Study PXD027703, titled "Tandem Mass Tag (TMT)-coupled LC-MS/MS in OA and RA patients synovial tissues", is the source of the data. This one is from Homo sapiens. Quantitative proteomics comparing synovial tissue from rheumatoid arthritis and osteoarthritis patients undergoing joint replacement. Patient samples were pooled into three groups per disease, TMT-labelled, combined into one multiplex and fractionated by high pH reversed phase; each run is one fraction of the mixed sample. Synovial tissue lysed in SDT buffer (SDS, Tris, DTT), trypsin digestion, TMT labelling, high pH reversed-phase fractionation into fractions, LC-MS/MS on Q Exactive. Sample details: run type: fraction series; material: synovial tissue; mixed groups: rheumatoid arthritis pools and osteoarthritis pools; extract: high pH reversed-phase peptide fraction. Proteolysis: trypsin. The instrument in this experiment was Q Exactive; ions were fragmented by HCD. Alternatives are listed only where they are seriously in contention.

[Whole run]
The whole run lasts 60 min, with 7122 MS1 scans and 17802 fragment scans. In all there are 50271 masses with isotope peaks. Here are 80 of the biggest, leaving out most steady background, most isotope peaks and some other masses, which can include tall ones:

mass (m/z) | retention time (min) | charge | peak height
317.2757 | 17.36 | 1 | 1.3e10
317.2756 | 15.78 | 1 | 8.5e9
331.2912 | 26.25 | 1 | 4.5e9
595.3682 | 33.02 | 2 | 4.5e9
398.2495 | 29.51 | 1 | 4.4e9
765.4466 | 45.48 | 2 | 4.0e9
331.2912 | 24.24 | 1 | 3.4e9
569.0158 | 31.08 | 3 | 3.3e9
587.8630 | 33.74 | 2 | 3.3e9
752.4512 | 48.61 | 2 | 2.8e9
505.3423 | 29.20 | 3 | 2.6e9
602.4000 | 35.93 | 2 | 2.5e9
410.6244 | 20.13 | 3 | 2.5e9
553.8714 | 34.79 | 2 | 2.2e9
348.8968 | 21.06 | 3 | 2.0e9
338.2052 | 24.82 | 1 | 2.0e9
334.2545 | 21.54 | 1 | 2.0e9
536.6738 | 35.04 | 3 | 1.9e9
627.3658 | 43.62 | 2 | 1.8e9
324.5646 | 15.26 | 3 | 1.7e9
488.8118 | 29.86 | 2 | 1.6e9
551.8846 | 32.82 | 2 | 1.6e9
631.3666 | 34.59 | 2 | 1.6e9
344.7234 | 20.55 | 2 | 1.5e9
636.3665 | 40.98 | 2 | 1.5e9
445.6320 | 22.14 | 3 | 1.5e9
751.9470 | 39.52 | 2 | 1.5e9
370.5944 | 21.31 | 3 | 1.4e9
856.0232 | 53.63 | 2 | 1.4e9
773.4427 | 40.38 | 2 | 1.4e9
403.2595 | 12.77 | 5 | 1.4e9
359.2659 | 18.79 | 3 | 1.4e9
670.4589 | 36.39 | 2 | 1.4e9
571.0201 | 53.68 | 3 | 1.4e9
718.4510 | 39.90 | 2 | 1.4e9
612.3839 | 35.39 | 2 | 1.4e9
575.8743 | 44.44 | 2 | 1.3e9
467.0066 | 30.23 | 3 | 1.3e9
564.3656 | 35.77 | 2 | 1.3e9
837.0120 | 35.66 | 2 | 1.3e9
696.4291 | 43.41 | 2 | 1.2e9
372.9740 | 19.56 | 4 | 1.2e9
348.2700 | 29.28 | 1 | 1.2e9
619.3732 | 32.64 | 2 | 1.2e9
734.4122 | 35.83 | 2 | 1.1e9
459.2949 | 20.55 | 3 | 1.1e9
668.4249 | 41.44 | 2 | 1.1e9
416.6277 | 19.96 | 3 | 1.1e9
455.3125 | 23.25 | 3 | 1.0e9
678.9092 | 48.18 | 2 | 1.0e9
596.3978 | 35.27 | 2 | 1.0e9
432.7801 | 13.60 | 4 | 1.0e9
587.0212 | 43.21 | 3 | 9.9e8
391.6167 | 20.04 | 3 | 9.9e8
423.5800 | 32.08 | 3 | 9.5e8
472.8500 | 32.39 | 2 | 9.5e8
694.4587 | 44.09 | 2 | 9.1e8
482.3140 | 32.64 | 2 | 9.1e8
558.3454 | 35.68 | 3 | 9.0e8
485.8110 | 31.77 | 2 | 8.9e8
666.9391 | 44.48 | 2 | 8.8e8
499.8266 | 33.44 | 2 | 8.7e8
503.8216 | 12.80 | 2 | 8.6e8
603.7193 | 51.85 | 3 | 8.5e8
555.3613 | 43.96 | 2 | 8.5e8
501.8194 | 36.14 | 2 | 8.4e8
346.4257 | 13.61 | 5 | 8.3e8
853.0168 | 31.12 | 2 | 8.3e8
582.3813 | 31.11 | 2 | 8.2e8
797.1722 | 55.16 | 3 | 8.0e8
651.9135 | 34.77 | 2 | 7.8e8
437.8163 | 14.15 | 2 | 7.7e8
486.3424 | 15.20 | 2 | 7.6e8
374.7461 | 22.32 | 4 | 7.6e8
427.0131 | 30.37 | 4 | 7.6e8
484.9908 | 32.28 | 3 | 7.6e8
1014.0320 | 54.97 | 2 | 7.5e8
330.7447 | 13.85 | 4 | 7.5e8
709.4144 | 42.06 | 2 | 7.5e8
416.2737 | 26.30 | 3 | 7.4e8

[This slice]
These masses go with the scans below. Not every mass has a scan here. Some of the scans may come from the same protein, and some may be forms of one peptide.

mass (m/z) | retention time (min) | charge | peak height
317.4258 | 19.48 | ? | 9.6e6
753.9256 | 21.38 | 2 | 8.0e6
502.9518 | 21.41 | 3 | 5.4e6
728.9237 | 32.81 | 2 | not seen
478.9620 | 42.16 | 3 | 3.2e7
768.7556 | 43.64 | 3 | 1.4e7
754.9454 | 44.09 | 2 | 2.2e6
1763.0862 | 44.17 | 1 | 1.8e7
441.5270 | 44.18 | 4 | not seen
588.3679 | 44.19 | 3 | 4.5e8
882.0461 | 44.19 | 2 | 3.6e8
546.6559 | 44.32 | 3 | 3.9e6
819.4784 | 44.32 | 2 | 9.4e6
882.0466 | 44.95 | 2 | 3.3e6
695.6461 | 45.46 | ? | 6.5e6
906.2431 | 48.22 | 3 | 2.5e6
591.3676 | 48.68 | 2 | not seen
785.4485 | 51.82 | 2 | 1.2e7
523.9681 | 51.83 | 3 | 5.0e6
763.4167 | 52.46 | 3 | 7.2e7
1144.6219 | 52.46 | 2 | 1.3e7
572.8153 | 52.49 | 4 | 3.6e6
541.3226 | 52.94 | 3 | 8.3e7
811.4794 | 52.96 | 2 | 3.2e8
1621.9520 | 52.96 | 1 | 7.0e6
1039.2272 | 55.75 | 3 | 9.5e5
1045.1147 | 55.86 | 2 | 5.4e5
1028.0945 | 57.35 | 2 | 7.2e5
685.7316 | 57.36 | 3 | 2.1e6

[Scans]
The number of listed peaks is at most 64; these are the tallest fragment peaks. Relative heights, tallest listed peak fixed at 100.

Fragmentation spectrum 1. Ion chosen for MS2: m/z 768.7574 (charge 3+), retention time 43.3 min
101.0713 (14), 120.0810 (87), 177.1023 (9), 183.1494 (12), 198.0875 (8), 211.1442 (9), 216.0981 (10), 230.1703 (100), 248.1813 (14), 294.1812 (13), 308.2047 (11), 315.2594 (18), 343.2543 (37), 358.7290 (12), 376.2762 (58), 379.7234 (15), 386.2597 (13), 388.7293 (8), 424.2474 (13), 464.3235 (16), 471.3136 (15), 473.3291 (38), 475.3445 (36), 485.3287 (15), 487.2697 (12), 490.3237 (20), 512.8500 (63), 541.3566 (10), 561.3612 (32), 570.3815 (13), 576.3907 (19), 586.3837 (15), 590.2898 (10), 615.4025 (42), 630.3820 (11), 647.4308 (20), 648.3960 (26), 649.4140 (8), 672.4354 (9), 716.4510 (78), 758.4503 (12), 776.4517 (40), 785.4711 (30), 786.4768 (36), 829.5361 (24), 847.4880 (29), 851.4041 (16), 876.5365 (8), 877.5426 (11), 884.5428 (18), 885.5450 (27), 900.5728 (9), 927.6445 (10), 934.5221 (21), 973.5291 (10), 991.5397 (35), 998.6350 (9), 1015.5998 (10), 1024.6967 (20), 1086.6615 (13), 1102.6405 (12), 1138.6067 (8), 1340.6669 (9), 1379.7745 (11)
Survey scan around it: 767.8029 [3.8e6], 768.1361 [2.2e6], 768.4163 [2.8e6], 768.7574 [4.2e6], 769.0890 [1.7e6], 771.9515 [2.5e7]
Putative peptide: [+229.1629]-IFASQASGFSDALTGM[+15.9949]VK[+229.1629]
P(correct): 90%
Alternatives: none close
Protein: Collagen alpha-1(XIV) chain (COL14A1, Q05707)
Peak annotations: [(101.0713, "imm Q"), (120.0810, "imm F"), (198.0875, "int ASG-H2O"), (216.0981, "int ASG"), (230.1703, "cleaved tag"), (315.2594, "a_1+"), (343.2543, "b_1+"), (376.2762, "y_1+"), (475.3445, "y_2+"), (490.3237, "b_2+"), (561.3612, "b_3+"), (615.4025, "y_4-CH4SO+"), (630.3820, "b_4-H2O+"), (648.3960, "b_4+"), (716.4510, "y_5-CH4SO+"), (776.4517, "b_5+"), (829.5361, "y_6-CH4SO+"), (847.4880, "b_6+"), (900.5728, "y_7-CH4SO+"), (934.5221, "b_7+"), (973.5291, "b_8-H2O+"), (991.5397, "b_8+"), (1015.5998, "y_8-CH4SO+"), (1138.6067, "b_9+"), (1340.6669, "b_11+")]

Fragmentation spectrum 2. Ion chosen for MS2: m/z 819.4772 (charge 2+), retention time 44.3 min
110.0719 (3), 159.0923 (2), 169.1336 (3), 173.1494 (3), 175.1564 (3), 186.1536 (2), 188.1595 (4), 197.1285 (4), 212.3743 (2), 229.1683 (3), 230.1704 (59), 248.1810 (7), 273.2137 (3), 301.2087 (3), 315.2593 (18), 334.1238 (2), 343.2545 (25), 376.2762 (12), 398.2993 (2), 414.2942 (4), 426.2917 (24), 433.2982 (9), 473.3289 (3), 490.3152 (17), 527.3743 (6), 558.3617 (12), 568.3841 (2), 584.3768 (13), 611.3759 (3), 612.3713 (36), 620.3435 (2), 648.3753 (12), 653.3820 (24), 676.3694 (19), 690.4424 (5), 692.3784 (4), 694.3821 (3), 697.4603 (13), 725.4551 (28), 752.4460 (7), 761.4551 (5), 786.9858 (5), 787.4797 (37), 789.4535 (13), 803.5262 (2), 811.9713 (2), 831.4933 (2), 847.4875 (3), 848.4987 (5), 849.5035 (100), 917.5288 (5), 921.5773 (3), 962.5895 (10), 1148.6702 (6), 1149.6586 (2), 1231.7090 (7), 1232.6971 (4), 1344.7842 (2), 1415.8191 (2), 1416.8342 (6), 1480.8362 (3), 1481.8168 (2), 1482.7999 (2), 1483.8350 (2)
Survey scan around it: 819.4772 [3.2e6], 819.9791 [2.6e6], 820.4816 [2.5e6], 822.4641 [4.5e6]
Putative peptide: [+229.1629]-LM[+15.9949]WIPVYGGK[+229.1629]
P(correct): 99%
Alternatives: none close
Protein: Collagen alpha-1(XIV) chain (COL14A1, Q05707)
Peak annotations: [(159.0923, "imm W"), (169.1336, "int PV-CO"), (197.1285, "int PV"), (230.1704, "cleaved tag"), (315.2593, "a_1+"), (334.1238, "int M[+15.9949]W"), (343.2545, "b_1+"), (376.2762, "y_1+"), (426.2917, "b_2-CH4SO+"), (433.2982, "y_2+"), (490.3152, "y_3+"), (612.3713, "b_3-CH4SO+"), (648.3753, "a_3+"), (653.3820, "y_4+"), (676.3694, "b_3+"), (725.4551, "b_4-CH4SO+"), (752.4460, "y_5+"), (761.4551, "a_4+"), (787.4797, "parent-CH4SO++"), (789.4535, "b_4+"), (849.5035, "y_6+"), (921.5773, "b_6-CH4SO+"), (962.5895, "y_7+"), (1148.6702, "y_8+"), (1231.7090, "y_9-CH4SO+")]

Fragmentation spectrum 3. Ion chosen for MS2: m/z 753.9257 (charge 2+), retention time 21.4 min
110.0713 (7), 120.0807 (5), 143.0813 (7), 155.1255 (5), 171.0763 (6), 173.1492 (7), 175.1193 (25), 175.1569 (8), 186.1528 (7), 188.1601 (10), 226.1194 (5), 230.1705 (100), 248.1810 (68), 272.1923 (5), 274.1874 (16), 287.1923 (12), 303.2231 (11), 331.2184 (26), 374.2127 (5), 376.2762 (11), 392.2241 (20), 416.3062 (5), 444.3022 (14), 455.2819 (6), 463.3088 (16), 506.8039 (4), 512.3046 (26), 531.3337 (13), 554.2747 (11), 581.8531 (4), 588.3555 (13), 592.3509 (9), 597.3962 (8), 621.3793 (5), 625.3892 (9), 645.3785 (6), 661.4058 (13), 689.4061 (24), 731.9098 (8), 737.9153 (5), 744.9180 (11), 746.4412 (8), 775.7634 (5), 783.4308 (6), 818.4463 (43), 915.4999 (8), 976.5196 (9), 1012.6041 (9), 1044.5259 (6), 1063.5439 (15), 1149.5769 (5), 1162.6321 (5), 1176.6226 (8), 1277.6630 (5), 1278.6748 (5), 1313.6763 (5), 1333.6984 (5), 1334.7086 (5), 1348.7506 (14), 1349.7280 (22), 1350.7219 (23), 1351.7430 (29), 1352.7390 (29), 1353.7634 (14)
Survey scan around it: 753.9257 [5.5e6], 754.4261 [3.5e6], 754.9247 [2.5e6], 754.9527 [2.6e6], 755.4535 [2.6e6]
Putative peptide: [+229.1629]-TLSGTPEESK[+229.1629]
P(correct): 99%
Alternatives: none close
Protein: a variant or close relative of Collagen alpha-3(VI) chain (COL6A3, P12111)
Peak annotations: [(230.1705, "cleaved tag"), (303.2231, "a_1+"), (331.2184, "b_1+"), (376.2762, "y_1+"), (416.3062, "a_2+"), (444.3022, "b_2+"), (463.3088, "y_2+"), (531.3337, "b_3+"), (588.3555, "b_4+"), (592.3509, "y_3+"), (661.4058, "a_5+"), (689.4061, "b_5+"), (744.9180, "parent-H2O++"), (818.4463, "y_5+"), (915.4999, "b_7+"), (976.5196, "y_7+"), (1063.5439, "y_8+"), (1176.6226, "y_9+")]

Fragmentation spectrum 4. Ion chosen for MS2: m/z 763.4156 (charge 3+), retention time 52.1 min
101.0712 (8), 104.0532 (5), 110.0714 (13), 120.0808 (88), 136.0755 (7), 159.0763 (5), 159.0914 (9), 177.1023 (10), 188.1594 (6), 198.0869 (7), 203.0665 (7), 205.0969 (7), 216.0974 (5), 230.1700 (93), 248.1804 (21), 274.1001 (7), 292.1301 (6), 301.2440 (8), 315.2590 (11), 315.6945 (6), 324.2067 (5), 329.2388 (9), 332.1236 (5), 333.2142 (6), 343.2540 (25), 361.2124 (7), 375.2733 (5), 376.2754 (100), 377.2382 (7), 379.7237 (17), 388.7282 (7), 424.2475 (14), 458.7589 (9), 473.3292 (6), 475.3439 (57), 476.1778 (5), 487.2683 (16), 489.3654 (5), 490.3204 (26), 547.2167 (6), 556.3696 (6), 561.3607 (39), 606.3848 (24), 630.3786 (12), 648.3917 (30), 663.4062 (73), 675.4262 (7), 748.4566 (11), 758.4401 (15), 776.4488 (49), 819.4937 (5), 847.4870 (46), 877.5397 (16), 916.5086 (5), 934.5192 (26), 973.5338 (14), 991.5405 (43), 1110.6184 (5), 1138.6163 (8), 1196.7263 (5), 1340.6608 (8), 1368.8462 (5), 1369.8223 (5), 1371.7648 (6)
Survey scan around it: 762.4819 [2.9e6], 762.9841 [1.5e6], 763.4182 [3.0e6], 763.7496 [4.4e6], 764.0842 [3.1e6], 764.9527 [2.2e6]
Against scan 1, this peptide measures about 16.03 Da lighter. Recurring here: scan 1's b_5+, b_6+, b_7+, b_8+, b_9+, b_11+, y_1+ and y_2+.
Putative peptide: [+229.1629]-IFASQASGFSDALTGMVK[+229.1629]
P(correct): 99%
Alternatives: none close
Protein: Collagen alpha-1(XIV) chain (COL14A1, Q05707)
Peak annotations: [(101.0712, "imm Q"), (104.0532, "imm M"), (120.0808, "imm F"), (159.0763, "int AS"), (177.1023, "int GF-CO"), (198.0869, "int SQ-H2O"), (203.0665, "int SD"), (205.0969, "int GF"), (216.0974, "int SQ"), (230.1700, "cleaved tag"), (292.1301, "int SGF"), (315.2590, "a_1+"), (343.2540, "b_1+"), (376.2754, "y_1+"), (475.3439, "y_2+"), (490.3204, "b_2+"), (561.3607, "b_3+"), (606.3848, "y_3+"), (630.3786, "b_4-H2O+"), (648.3917, "b_4+"), (663.4062, "y_4+"), (748.4566, "a_5+"), (758.4401, "b_5-H2O+"), (776.4488, "b_5+"), (819.4937, "a_6+"), (847.4870, "b_6+"), (877.5397, "y_6+"), (916.5086, "b_7-H2O+"), (934.5192, "b_7+"), (973.5338, "b_8-H2O+"), (991.5405, "b_8+"), (1110.6184, "a_9+"), (1138.6163, "b_9+"), (1340.6608, "b_11+")]

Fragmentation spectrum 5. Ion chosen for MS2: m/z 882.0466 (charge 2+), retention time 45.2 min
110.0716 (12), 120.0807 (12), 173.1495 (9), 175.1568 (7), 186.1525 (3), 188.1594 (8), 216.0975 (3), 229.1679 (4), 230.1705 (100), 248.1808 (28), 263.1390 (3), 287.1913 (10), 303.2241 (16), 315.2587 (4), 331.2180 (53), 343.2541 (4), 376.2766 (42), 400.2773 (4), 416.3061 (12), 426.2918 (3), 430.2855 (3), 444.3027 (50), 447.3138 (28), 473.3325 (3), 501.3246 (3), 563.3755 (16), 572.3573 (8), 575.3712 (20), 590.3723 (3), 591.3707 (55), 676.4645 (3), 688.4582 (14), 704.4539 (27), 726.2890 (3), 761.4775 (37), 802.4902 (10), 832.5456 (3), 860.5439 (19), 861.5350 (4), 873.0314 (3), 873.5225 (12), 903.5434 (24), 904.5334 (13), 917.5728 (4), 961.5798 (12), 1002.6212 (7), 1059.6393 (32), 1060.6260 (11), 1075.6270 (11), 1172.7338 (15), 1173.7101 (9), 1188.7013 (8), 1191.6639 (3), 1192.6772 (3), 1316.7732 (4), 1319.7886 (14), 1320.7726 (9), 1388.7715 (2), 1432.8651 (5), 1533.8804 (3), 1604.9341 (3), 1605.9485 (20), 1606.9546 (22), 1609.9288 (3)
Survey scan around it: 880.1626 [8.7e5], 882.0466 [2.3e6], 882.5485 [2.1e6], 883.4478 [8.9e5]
Putative peptide: [+229.1629]-TLFLGVTNLQAK[+229.1629]
P(correct): 99%
Alternatives: none close
Protein: Collagen alpha-1(XIV) chain (COL14A1, Q05707)
Peak annotations: [(120.0807, "imm F"), (216.0975, "int TN"), (230.1705, "cleaved tag"), (303.2241, "a_1+"), (331.2180, "b_1+"), (376.2766, "y_1+"), (416.3061, "a_2+"), (426.2918, "b_2-H2O+"), (430.2855, "y_2-NH3+"), (444.3027, "b_2+"), (447.3138, "y_2+"), (563.3755, "a_3+"), (575.3712, "y_3+"), (591.3707, "b_3+"), (676.4645, "a_4+"), (688.4582, "y_4+"), (704.4539, "b_4+"), (761.4775, "b_5+"), (802.4902, "y_5+"), (832.5456, "a_6+"), (860.5439, "b_6+"), (873.0314, "parent-H2O++"), (873.5225, "parent-NH3++"), (903.5434, "y_6+"), (961.5798, "b_7+"), (1002.6212, "y_7+"), (1059.6393, "y_8+"), (1075.6270, "b_8+"), (1172.7338, "y_9+"), (1188.7013, "b_9+"), (1316.7732, "b_10+"), (1319.7886, "y_10+"), (1432.8651, "y_11+")]

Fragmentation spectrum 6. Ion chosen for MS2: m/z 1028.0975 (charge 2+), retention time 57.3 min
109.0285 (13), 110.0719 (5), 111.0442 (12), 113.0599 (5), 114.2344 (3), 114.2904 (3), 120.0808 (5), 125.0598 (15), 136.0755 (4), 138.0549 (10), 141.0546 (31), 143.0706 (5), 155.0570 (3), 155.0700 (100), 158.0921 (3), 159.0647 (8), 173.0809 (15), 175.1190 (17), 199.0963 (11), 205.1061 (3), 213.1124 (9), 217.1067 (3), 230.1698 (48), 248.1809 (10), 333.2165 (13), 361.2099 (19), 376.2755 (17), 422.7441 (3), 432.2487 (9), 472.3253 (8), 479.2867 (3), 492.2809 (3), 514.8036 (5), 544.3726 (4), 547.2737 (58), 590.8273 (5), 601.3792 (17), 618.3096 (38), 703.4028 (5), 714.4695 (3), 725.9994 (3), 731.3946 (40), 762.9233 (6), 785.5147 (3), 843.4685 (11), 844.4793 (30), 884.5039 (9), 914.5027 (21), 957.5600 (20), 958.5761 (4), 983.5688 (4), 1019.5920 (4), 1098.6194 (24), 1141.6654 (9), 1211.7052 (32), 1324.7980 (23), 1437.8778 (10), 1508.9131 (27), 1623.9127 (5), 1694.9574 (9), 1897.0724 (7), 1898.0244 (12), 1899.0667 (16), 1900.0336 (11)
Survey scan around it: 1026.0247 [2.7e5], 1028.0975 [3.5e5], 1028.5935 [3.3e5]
Putative peptide: [+229.1629]-MADAIILAIAGGQELLAR
P(correct): 99%
Alternatives: none close
Protein: Protein transport protein Sec31A (SEC31A, O94979)
Peak annotations: [(158.0921, "y_1-NH3+"), (175.1190, "y_1+"), (230.1698, "cleaved tag"), (333.2165, "a_1+"), (361.2099, "b_1+"), (432.2487, "b_2+"), (472.3253, "y_4+"), (547.2737, "b_3+"), (618.3096, "b_4+"), (703.4028, "a_5+"), (731.3946, "b_5+"), (843.4685, "y_8+"), (844.4793, "b_6+"), (914.5027, "y_9+"), (957.5600, "b_7+"), (1019.5920, "parent-NH3++"), (1098.6194, "y_11+"), (1211.7052, "y_12+"), (1324.7980, "y_13+"), (1437.8778, "y_14+"), (1508.9131, "y_15+"), (1694.9574, "y_17+")]

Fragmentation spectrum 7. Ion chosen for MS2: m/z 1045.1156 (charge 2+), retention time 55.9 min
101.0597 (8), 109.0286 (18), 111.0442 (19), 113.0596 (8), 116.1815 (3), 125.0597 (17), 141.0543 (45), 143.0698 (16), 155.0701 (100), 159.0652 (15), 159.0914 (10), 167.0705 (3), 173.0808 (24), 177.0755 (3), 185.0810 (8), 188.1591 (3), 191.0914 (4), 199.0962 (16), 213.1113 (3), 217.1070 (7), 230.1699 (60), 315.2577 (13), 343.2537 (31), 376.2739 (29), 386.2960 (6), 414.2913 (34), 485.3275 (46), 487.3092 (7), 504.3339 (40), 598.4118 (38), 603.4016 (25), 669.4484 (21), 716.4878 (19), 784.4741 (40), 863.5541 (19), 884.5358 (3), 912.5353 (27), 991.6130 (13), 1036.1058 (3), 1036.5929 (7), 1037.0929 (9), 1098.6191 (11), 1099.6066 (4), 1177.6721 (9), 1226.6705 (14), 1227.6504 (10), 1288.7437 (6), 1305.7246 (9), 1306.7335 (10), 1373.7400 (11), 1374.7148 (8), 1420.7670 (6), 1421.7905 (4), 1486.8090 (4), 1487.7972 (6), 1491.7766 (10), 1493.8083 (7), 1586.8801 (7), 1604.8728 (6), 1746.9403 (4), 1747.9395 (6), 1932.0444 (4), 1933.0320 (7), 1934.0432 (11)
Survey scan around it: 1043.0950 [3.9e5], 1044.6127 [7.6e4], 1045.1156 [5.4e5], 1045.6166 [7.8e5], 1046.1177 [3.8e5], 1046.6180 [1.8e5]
Putative peptide: [+229.1629]-LAALADQWQFLVQK[+229.1629]
P(correct): 99%
Alternatives: none close
Protein: Spectrin alpha chain, non-erythrocytic 1 (SPTAN1, Q13813)
Peak annotations: [(159.0914, "imm W"), (230.1699, "cleaved tag"), (315.2577, "a_1+"), (343.2537, "b_1+"), (376.2739, "y_1+"), (386.2960, "a_2+"), (414.2913, "b_2+"), (485.3275, "b_3+"), (487.3092, "y_2-NH3+"), (504.3339, "y_2+"), (598.4118, "b_4+"), (603.4016, "y_3+"), (669.4484, "b_5+"), (716.4878, "y_4+"), (784.4741, "b_6+"), (863.5541, "y_5+"), (884.5358, "a_7+"), (912.5353, "b_7+"), (991.6130, "y_6+"), (1036.1058, "parent-H2O++"), (1036.5929, "parent-NH3++"), (1037.0929, "parent-NH3++ 13C"), (1098.6191, "b_8+"), (1226.6705, "b_9+"), (1373.7400, "b_10+"), (1420.7670, "y_9+"), (1586.8801, "y_11-H2O+")]

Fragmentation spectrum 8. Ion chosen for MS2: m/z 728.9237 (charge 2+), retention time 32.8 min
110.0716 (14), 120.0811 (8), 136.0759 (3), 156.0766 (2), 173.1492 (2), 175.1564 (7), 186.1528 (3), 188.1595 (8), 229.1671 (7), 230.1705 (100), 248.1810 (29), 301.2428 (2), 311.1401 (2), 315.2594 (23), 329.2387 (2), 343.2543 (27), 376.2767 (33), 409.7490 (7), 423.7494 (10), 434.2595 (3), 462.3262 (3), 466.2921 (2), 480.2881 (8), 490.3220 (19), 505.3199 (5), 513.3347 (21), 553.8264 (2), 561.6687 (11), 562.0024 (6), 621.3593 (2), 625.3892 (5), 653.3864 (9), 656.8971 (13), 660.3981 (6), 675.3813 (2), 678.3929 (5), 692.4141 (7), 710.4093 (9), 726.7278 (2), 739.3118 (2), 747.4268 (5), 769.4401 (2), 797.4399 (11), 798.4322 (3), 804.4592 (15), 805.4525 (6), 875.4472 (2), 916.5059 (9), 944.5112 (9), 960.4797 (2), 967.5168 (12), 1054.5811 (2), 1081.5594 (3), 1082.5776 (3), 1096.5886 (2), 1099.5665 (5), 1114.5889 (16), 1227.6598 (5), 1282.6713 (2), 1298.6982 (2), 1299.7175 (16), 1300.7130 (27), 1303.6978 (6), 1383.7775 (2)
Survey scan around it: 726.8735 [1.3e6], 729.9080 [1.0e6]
Putative peptide: [+229.1629]-IFYGSFHK[+229.1629]
P(correct): 50%
Alternatives: [+229.1629]-LFYGSFHK[+229.1629] (50%)
The I/L forms fit the peaks equally well.
Protein: Collagen alpha-1(XIV) chain (COL14A1, Q05707) (or a close relative)
Peak annotations for the leading candidate: [(110.0716, "imm H"), (120.0811, "imm F"), (136.0759, "imm Y"), (230.1705, "cleaved tag"), (311.1401, "int FY"), (315.2594, "a_1+"), (343.2543, "b_1+"), (376.2767, "y_1+"), (462.3262, "a_2+"), (490.3220, "b_2+"), (513.3347, "y_2+"), (625.3892, "a_3+"), (653.3864, "b_3+"), (660.3981, "y_3+"), (710.4093, "b_4+"), (747.4268, "y_4+"), (769.4401, "a_5+"), (797.4399, "b_5+"), (804.4592, "y_5+"), (944.5112, "b_6+"), (967.5168, "y_6+"), (1081.5594, "b_7+"), (1096.5886, "y_7-H2O+"), (1114.5889, "y_7+")]

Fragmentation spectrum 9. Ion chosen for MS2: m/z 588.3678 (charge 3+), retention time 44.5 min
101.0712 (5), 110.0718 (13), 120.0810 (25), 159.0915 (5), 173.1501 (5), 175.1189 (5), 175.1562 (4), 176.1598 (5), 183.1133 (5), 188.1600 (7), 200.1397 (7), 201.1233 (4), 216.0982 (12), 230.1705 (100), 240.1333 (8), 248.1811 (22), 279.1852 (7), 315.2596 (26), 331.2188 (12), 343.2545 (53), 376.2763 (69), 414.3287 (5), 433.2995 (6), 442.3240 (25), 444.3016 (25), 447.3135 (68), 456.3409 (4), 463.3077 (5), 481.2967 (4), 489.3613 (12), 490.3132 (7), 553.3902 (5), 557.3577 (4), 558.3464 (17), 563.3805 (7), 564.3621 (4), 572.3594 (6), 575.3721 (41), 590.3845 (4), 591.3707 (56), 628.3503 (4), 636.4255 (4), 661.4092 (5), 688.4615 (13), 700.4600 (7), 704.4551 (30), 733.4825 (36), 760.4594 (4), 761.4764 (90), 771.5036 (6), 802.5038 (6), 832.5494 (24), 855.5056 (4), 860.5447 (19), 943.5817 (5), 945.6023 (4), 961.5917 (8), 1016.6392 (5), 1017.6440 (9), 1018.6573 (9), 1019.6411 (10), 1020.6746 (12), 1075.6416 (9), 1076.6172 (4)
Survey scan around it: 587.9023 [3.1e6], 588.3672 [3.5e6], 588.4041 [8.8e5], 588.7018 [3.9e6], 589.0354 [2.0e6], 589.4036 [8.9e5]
The same neutral mass as scan 5, in a different charge state. Recurring here: scan 5's b_6+, b_7+, b_8+, y_1+, y_2+, y_3+, y_4+ and y_5+.
Putative peptide: [+229.1629]-TLFLGVTNLQAK[+229.1629]
P(correct): 99%
Alternatives: none close
Protein: Collagen alpha-1(XIV) chain (COL14A1, Q05707)
Peak annotations: [(101.0712, "imm Q"), (120.0810, "imm F"), (183.1133, "int VT-H2O"), (201.1233, "int VT"), (216.0982, "int TN"), (230.1705, "cleaved tag"), (331.2188, "b_1+"), (376.2763, "y_1+"), (444.3016, "b_2+"), (447.3135, "y_2+"), (557.3577, "y_3-H2O+"), (558.3464, "y_3-NH3+"), (563.3805, "a_3+"), (575.3721, "y_3+"), (591.3707, "b_3+"), (688.4615, "y_4+"), (704.4551, "b_4+"), (733.4825, "a_5+"), (761.4764, "b_5+"), (802.5038, "y_5+"), (832.5494, "a_6+"), (860.5447, "b_6+"), (943.5817, "b_7-H2O+"), (961.5917, "b_7+"), (1075.6416, "b_8+")]

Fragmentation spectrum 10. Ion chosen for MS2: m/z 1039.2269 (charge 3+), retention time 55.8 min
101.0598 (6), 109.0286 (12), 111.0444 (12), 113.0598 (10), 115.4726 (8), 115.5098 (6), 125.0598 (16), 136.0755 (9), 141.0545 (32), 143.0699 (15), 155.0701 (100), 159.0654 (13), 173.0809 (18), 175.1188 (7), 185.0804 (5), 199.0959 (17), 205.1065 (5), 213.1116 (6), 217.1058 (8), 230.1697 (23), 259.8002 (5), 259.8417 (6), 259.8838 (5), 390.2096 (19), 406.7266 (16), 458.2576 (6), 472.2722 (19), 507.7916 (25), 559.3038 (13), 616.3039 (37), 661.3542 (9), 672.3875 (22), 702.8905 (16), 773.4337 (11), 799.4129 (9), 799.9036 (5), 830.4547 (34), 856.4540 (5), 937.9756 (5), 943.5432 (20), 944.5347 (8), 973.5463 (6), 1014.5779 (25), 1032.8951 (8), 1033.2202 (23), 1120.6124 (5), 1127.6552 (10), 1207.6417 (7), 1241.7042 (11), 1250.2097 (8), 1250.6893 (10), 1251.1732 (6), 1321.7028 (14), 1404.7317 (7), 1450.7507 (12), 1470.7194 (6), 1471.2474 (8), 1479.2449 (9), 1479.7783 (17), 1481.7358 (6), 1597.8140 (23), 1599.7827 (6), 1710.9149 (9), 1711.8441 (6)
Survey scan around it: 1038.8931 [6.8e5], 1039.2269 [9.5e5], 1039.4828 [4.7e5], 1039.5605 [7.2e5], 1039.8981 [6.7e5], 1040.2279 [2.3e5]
Putative peptide: [+229.1629]-GGNTLTGLALNYIFENSFK[+229.1629]PEAGSR at M+1
P(correct): 99%
Alternatives: none close
Protein: Collagen alpha-1(XIV) chain (COL14A1, Q05707)
Peak annotations: [(136.0755, "imm Y"), (175.1188, "y_1+"), (230.1697, "cleaved tag"), (390.2096, "y_4+"), (458.2576, "b_3+"), (559.3038, "b_4+"), (616.3039, "y_6+"), (661.3542, "y_10++"), (672.3875, "b_5+"), (773.4337, "b_6+"), (799.4129, "y_12++"), (830.4547, "b_7+"), (943.5432, "b_8+"), (1014.5779, "b_9+"), (1032.8951, "parent-H2O+++"), (1033.2202, "parent-NH3+++"), (1127.6552, "b_10+"), (1241.7042, "b_11+"), (1321.7028, "y_10+"), (1450.7507, "y_11+"), (1597.8140, "y_12+"), (1710.9149, "y_13+")]

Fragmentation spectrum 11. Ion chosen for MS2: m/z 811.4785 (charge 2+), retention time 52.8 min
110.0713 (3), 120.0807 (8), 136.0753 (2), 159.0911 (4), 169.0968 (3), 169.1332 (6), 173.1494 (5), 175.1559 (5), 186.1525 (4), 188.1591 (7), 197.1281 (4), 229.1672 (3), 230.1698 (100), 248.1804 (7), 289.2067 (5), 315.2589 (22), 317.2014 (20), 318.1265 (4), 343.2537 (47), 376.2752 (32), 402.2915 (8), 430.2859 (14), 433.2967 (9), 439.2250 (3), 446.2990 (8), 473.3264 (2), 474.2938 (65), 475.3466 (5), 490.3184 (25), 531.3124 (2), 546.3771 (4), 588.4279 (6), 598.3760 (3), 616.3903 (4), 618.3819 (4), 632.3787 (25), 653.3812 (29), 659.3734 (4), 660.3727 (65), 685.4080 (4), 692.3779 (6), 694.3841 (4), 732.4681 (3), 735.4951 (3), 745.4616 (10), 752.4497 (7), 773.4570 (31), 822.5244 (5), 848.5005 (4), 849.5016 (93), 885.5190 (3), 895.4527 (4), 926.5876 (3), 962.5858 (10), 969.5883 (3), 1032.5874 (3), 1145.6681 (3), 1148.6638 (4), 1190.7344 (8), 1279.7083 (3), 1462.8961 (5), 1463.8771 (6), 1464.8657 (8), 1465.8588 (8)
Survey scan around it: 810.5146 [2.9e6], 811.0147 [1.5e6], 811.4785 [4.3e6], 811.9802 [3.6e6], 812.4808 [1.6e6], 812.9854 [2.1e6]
Against scan 2, the neutral mass is about 16.00 Da lighter. The peaks in common include scan 2's y_1+, y_2+, y_3+, y_4+, y_5+, y_6+, y_7+ and y_8+. Shifted by that mass: scan 2's b_3+ to 660.3727, b_4+ to 773.4570.
Putative peptide: [+229.1629]-LMWIPVYGGK[+229.1629]
P(correct): 99%
Alternatives: none close
Protein: Collagen alpha-1(XIV) chain (COL14A1, Q05707)
Peak annotations: [(136.0753, "imm Y"), (159.0911, "imm W"), (169.1332, "int PV-CO"), (197.1281, "int PV"), (230.1698, "cleaved tag"), (315.2589, "a_1+"), (318.1265, "int MW"), (343.2537, "b_1+"), (376.2752, "y_1+"), (433.2967, "y_2+"), (446.2990, "a_2+"), (474.2938, "b_2+"), (490.3184, "y_3+"), (632.3787, "a_3+"), (653.3812, "y_4+"), (660.3727, "b_3+"), (745.4616, "a_4+"), (752.4497, "y_5+"), (773.4570, "b_4+"), (849.5016, "y_6+"), (962.5858, "y_7+"), (1148.6638, "y_8+"), (1279.7083, "y_9+")]
Likely also present: [+229.1629]-SLPASLSFLVK[+229.1629] [z=2] - b_2+ 430.2859, y_2+ 475.3466, y_3+ 588.4279, b_4+ 598.3760, b_5+ 685.4080, y_4+ 735.4951, y_5+ 822.5244, b_7+ 885.5190, b_8+ 1032.5874, b_9+ 1145.6681, y_9+ 1190.7344

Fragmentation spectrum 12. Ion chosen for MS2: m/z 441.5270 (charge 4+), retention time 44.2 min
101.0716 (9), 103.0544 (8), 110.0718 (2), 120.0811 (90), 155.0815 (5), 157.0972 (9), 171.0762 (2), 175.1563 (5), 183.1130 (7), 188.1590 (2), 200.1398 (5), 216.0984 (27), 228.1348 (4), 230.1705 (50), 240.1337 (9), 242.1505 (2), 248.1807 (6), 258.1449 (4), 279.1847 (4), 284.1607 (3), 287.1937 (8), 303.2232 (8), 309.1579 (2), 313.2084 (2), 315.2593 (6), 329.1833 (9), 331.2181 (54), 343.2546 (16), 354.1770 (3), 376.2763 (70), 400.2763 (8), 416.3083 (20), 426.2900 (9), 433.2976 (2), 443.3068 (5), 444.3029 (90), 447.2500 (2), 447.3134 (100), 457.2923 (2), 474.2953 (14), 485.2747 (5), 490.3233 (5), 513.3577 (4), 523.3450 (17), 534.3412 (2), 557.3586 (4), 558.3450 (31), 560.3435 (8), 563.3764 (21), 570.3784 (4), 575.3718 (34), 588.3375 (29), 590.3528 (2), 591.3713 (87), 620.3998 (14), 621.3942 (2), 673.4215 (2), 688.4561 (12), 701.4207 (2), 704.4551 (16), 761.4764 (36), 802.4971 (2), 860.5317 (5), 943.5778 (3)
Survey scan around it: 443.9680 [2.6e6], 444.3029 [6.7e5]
The same neutral mass as scan 5, in a different charge state. The peaks in common include that scan's b_3+, b_4+, b_5+, y_1+, y_2+, y_3+, y_4+ and y_5+.
Putative peptide: [+229.1629]-TLFLGVTNLQAK[+229.1629]
P(correct): 99%
Alternatives: none close
Protein: Collagen alpha-1(XIV) chain (COL14A1, Q05707)
Peak annotations: [(101.0716, "imm Q"), (120.0811, "imm F"), (157.0972, "int GV"), (200.1398, "int NL-CO"), (216.0984, "int TN"), (228.1348, "int NL"), (230.1705, "cleaved tag"), (240.1337, "int GVT-H2O"), (242.1505, "int LQ"), (258.1449, "int GVT"), (303.2232, "a_1+"), (329.1833, "int TNL"), (331.2181, "b_1+"), (376.2763, "y_1+"), (416.3083, "a_2+"), (426.2900, "b_2-H2O+"), (444.3029, "b_2+"), (447.3134, "y_2+"), (557.3586, "y_3-H2O+"), (558.3450, "y_3-NH3+"), (563.3764, "a_3+"), (575.3718, "y_3+"), (591.3713, "b_3+"), (688.4561, "y_4+"), (704.4551, "b_4+"), (761.4764, "b_5+"), (802.4971, "y_5+"), (943.5778, "b_7-H2O+")]

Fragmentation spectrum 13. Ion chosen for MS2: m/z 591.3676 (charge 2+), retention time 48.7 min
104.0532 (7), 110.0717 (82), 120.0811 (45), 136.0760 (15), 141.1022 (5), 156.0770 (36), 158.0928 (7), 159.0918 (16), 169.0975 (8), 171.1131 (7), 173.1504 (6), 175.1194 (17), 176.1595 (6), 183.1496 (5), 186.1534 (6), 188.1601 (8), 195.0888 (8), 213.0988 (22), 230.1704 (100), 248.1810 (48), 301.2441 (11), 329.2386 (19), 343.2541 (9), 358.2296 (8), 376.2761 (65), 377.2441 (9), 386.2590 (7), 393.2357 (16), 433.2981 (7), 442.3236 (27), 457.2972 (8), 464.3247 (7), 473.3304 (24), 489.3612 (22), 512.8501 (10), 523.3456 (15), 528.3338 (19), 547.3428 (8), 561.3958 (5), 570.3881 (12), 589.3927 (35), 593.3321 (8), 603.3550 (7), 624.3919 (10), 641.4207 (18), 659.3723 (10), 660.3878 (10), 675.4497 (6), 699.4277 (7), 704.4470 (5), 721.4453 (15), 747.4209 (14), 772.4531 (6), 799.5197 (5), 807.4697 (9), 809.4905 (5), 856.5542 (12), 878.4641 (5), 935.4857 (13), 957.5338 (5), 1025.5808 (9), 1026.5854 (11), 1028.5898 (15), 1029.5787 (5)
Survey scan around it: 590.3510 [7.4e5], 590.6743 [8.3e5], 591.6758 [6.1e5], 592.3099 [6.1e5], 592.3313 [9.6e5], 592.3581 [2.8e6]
Putative peptide: [+229.1629]-VLFPLGLGH
P(correct): 99%
Alternatives: none close
Protein: Ubiquinone biosynthesis monooxygenase COQ6, mitochondrial (COQ6, Q9Y2Z9)
Peak annotations: [(110.0717, "imm H"), (120.0811, "imm F"), (156.0770, "y_1+"), (195.0888, "y_2-H2O+"), (213.0988, "y_2+"), (230.1704, "cleaved tag"), (301.2441, "a_1+"), (329.2386, "b_1+"), (442.3236, "b_2+"), (561.3958, "a_3+"), (589.3927, "b_3+"), (856.5542, "b_6+")]

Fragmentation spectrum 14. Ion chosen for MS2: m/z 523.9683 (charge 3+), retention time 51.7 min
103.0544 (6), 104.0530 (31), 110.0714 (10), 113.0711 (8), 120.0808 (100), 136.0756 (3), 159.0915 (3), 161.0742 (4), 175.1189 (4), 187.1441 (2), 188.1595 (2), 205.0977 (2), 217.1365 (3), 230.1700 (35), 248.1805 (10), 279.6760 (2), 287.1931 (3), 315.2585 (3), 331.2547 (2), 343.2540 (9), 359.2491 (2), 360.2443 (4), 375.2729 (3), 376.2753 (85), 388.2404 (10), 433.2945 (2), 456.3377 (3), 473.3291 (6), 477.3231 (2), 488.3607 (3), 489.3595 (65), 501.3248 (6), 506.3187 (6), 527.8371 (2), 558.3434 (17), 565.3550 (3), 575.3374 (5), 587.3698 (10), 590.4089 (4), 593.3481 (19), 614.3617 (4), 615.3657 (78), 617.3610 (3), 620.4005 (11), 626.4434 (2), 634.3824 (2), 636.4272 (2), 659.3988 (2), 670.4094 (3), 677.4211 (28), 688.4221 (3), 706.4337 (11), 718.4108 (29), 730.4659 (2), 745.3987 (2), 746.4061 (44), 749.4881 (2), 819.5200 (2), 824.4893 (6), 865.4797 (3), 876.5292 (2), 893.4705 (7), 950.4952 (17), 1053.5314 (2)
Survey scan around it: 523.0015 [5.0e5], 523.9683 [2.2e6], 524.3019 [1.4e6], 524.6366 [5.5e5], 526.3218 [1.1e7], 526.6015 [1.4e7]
Putative peptide: [+229.1629]-GTLGGMFGMLK[+229.1629]
P(correct): 99%
Alternatives: none close
Protein: Signal recognition particle receptor subunit alpha (SRPRA, P08240)
Peak annotations: [(104.0530, "imm M"), (120.0808, "imm F"), (205.0977, "int FG"), (230.1700, "cleaved tag"), (287.1931, "b_1+"), (359.2491, "y_1-NH3+"), (360.2443, "a_2+"), (376.2753, "y_1+"), (388.2404, "b_2+"), (473.3291, "a_3+"), (489.3595, "y_2+"), (501.3248, "b_3+"), (558.3434, "b_4+"), (587.3698, "a_5+"), (615.3657, "b_5+"), (620.4005, "y_3+"), (677.4211, "y_4+"), (718.4108, "a_6+"), (746.4061, "b_6+"), (824.4893, "y_5+"), (865.4797, "a_7+"), (893.4705, "b_7+"), (950.4952, "b_8+")]

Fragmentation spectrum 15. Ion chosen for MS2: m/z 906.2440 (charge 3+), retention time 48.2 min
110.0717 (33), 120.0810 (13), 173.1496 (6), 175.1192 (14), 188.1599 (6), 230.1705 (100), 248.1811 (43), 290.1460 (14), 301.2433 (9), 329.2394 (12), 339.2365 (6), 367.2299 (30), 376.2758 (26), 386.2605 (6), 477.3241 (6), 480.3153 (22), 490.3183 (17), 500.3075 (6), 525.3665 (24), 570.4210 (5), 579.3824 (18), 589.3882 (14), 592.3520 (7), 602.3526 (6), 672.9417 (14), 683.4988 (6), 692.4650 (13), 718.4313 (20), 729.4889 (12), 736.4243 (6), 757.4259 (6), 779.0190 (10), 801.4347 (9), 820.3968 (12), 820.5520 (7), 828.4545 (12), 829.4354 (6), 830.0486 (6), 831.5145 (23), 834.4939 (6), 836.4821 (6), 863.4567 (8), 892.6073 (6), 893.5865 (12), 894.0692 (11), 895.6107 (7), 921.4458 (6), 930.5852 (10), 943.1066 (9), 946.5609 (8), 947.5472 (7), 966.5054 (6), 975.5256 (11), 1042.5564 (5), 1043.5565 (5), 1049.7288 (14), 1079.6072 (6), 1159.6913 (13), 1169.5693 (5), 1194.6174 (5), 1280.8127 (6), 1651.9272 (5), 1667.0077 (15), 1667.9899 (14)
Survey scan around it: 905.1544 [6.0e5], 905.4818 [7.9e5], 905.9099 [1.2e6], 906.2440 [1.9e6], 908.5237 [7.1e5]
Putative peptide: [+229.1629]-HIVLK[+229.1629]PPTIVTQVIEVNK[+229.1629] at M+1
P(correct): 99%
Alternatives: none close
Protein: Collagen alpha-3(VI) chain (COL6A3, P12111)
Peak annotations: [(110.0717, "imm H"), (230.1705, "cleaved tag"), (339.2365, "a_1+"), (367.2299, "b_1+"), (376.2758, "y_1+"), (480.3153, "b_2+"), (490.3183, "y_2+"), (525.3665, "b_5++"), (570.4210, "int VLK[+229.1629]"), (579.3824, "b_3+"), (589.3882, "y_3+"), (672.9417, "b_8++"), (683.4988, "int IVLK[+229.1629]"), (692.4650, "b_4+"), (718.4313, "y_4+"), (729.4889, "b_9++"), (779.0190, "b_10++"), (831.5145, "y_5+"), (930.5852, "y_6+"), (943.1066, "b_13++"), (1049.7288, "b_5+"), (1159.6913, "y_8+"), (1667.0077, "y_13+")]

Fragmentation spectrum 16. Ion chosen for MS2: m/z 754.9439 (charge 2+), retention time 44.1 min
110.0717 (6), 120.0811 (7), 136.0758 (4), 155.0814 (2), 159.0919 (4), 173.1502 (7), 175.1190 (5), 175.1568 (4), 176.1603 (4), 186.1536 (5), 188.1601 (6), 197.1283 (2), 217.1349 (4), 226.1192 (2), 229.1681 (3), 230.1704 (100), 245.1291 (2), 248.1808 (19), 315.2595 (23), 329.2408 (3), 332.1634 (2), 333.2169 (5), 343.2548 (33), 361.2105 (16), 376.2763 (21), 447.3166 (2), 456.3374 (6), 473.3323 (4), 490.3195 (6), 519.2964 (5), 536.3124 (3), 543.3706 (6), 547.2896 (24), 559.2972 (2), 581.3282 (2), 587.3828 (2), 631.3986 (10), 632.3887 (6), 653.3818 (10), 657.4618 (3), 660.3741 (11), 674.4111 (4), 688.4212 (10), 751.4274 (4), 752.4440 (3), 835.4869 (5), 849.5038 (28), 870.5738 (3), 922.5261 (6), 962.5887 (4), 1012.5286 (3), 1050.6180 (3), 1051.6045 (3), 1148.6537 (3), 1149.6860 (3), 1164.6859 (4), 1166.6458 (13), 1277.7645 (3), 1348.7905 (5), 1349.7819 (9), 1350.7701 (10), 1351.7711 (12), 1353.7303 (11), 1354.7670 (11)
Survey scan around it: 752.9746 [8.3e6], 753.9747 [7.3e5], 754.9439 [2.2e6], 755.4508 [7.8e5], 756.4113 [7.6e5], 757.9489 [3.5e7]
Against scan 11, this peptide measures about 113.07 Da lighter. Recurring here: that scan's y_1+, y_3+, y_4+, y_5+, y_6+ and y_7+. Shifted by that mass: that scan's b_3+ to 547.2896 (b_2+ here), b_4+ to 660.3741 (b_3+ here).
Putative peptide: [+229.1629]-MWIPVYGGK[+229.1629]
P(correct): 90%
Alternatives: none close
Protein: Collagen alpha-1(XIV) chain (COL14A1, Q05707)
Peak annotations: [(136.0758, "imm Y"), (159.0919, "imm W"), (230.1704, "cleaved tag"), (333.2169, "a_1+"), (361.2105, "b_1+"), (376.2763, "y_1+"), (490.3195, "y_3+"), (519.2964, "a_2+"), (547.2896, "b_2+"), (653.3818, "y_4+"), (660.3741, "b_3+"), (752.4440, "y_5+"), (849.5038, "y_6+"), (962.5887, "y_7+")]

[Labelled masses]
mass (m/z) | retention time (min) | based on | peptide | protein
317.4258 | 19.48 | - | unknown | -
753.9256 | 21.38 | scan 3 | [+229.1629]-TLSGTPEESK[+229.1629] | a variant or close relative of COL6A3
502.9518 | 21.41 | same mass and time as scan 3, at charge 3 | [+229.1629]-TLSGTPEESK[+229.1629] | a variant or close relative of COL6A3
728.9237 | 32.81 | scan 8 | [+229.1629]-IFYGSFHK[+229.1629] (I or L uncertain) | COL14A1 (or a close relative)
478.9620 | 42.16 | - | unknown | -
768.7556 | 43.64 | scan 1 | [+229.1629]-IFASQASGFSDALTGM[+15.9949]VK[+229.1629] | COL14A1
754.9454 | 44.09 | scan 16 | [+229.1629]-MWIPVYGGK[+229.1629] | COL14A1
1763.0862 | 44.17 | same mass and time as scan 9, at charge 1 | [+229.1629]-TLFLGVTNLQAK[+229.1629] | COL14A1
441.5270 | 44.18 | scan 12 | [+229.1629]-TLFLGVTNLQAK[+229.1629] | COL14A1
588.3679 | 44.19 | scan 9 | [+229.1629]-TLFLGVTNLQAK[+229.1629] | COL14A1
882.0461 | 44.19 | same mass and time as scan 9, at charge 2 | [+229.1629]-TLFLGVTNLQAK[+229.1629] | COL14A1
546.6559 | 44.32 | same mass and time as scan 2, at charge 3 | [+229.1629]-LM[+15.9949]WIPVYGGK[+229.1629] | COL14A1
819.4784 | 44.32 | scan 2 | [+229.1629]-LM[+15.9949]WIPVYGGK[+229.1629] | COL14A1
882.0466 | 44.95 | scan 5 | [+229.1629]-TLFLGVTNLQAK[+229.1629] | COL14A1
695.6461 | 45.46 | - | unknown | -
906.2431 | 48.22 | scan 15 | [+229.1629]-HIVLK[+229.1629]PPTIVTQVIEVNK[+229.1629] at M+1 | COL6A3
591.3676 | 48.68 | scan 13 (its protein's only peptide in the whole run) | [+229.1629]-VLFPLGLGH | COQ6 (rests on one peptide)
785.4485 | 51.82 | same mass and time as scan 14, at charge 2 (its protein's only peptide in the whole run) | [+229.1629]-GTLGGMFGMLK[+229.1629] | SRPRA (rests on one peptide)
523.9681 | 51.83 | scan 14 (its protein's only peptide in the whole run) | [+229.1629]-GTLGGMFGMLK[+229.1629] | SRPRA (rests on one peptide)
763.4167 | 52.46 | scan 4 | [+229.1629]-IFASQASGFSDALTGMVK[+229.1629] | COL14A1
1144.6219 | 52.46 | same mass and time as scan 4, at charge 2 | [+229.1629]-IFASQASGFSDALTGMVK[+229.1629] | COL14A1
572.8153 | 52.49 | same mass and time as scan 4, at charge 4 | [+229.1629]-IFASQASGFSDALTGMVK[+229.1629] | COL14A1
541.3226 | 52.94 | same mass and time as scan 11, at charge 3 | [+229.1629]-LMWIPVYGGK[+229.1629] | COL14A1
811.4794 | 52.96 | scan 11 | [+229.1629]-LMWIPVYGGK[+229.1629] | COL14A1
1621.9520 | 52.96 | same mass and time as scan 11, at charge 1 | [+229.1629]-LMWIPVYGGK[+229.1629] | COL14A1
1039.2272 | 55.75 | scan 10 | [+229.1629]-GGNTLTGLALNYIFENSFK[+229.1629]PEAGSR at M+1 | COL14A1
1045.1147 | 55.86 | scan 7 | [+229.1629]-LAALADQWQFLVQK[+229.1629] | SPTAN1
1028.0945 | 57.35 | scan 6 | [+229.1629]-MADAIILAIAGGQELLAR | SEC31A
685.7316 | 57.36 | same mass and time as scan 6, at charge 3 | [+229.1629]-MADAIILAIAGGQELLAR | SEC31A

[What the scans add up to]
- Scans 1, 2, 4, 5, 8, 9, 10, 11, 12 and 16: 6 peptides of Collagen alpha-1(XIV) chain (COL14A1, Q05707). These scans cover residues 232-256, 656-665, 899-928 and 1352-1359 of its 1796 residues. 1 of the peptides could also come from a close relative.
- Scans 3 and 15: 2 peptides of Collagen alpha-3(VI) chain (COL6A3, P12111) or of its close relatives.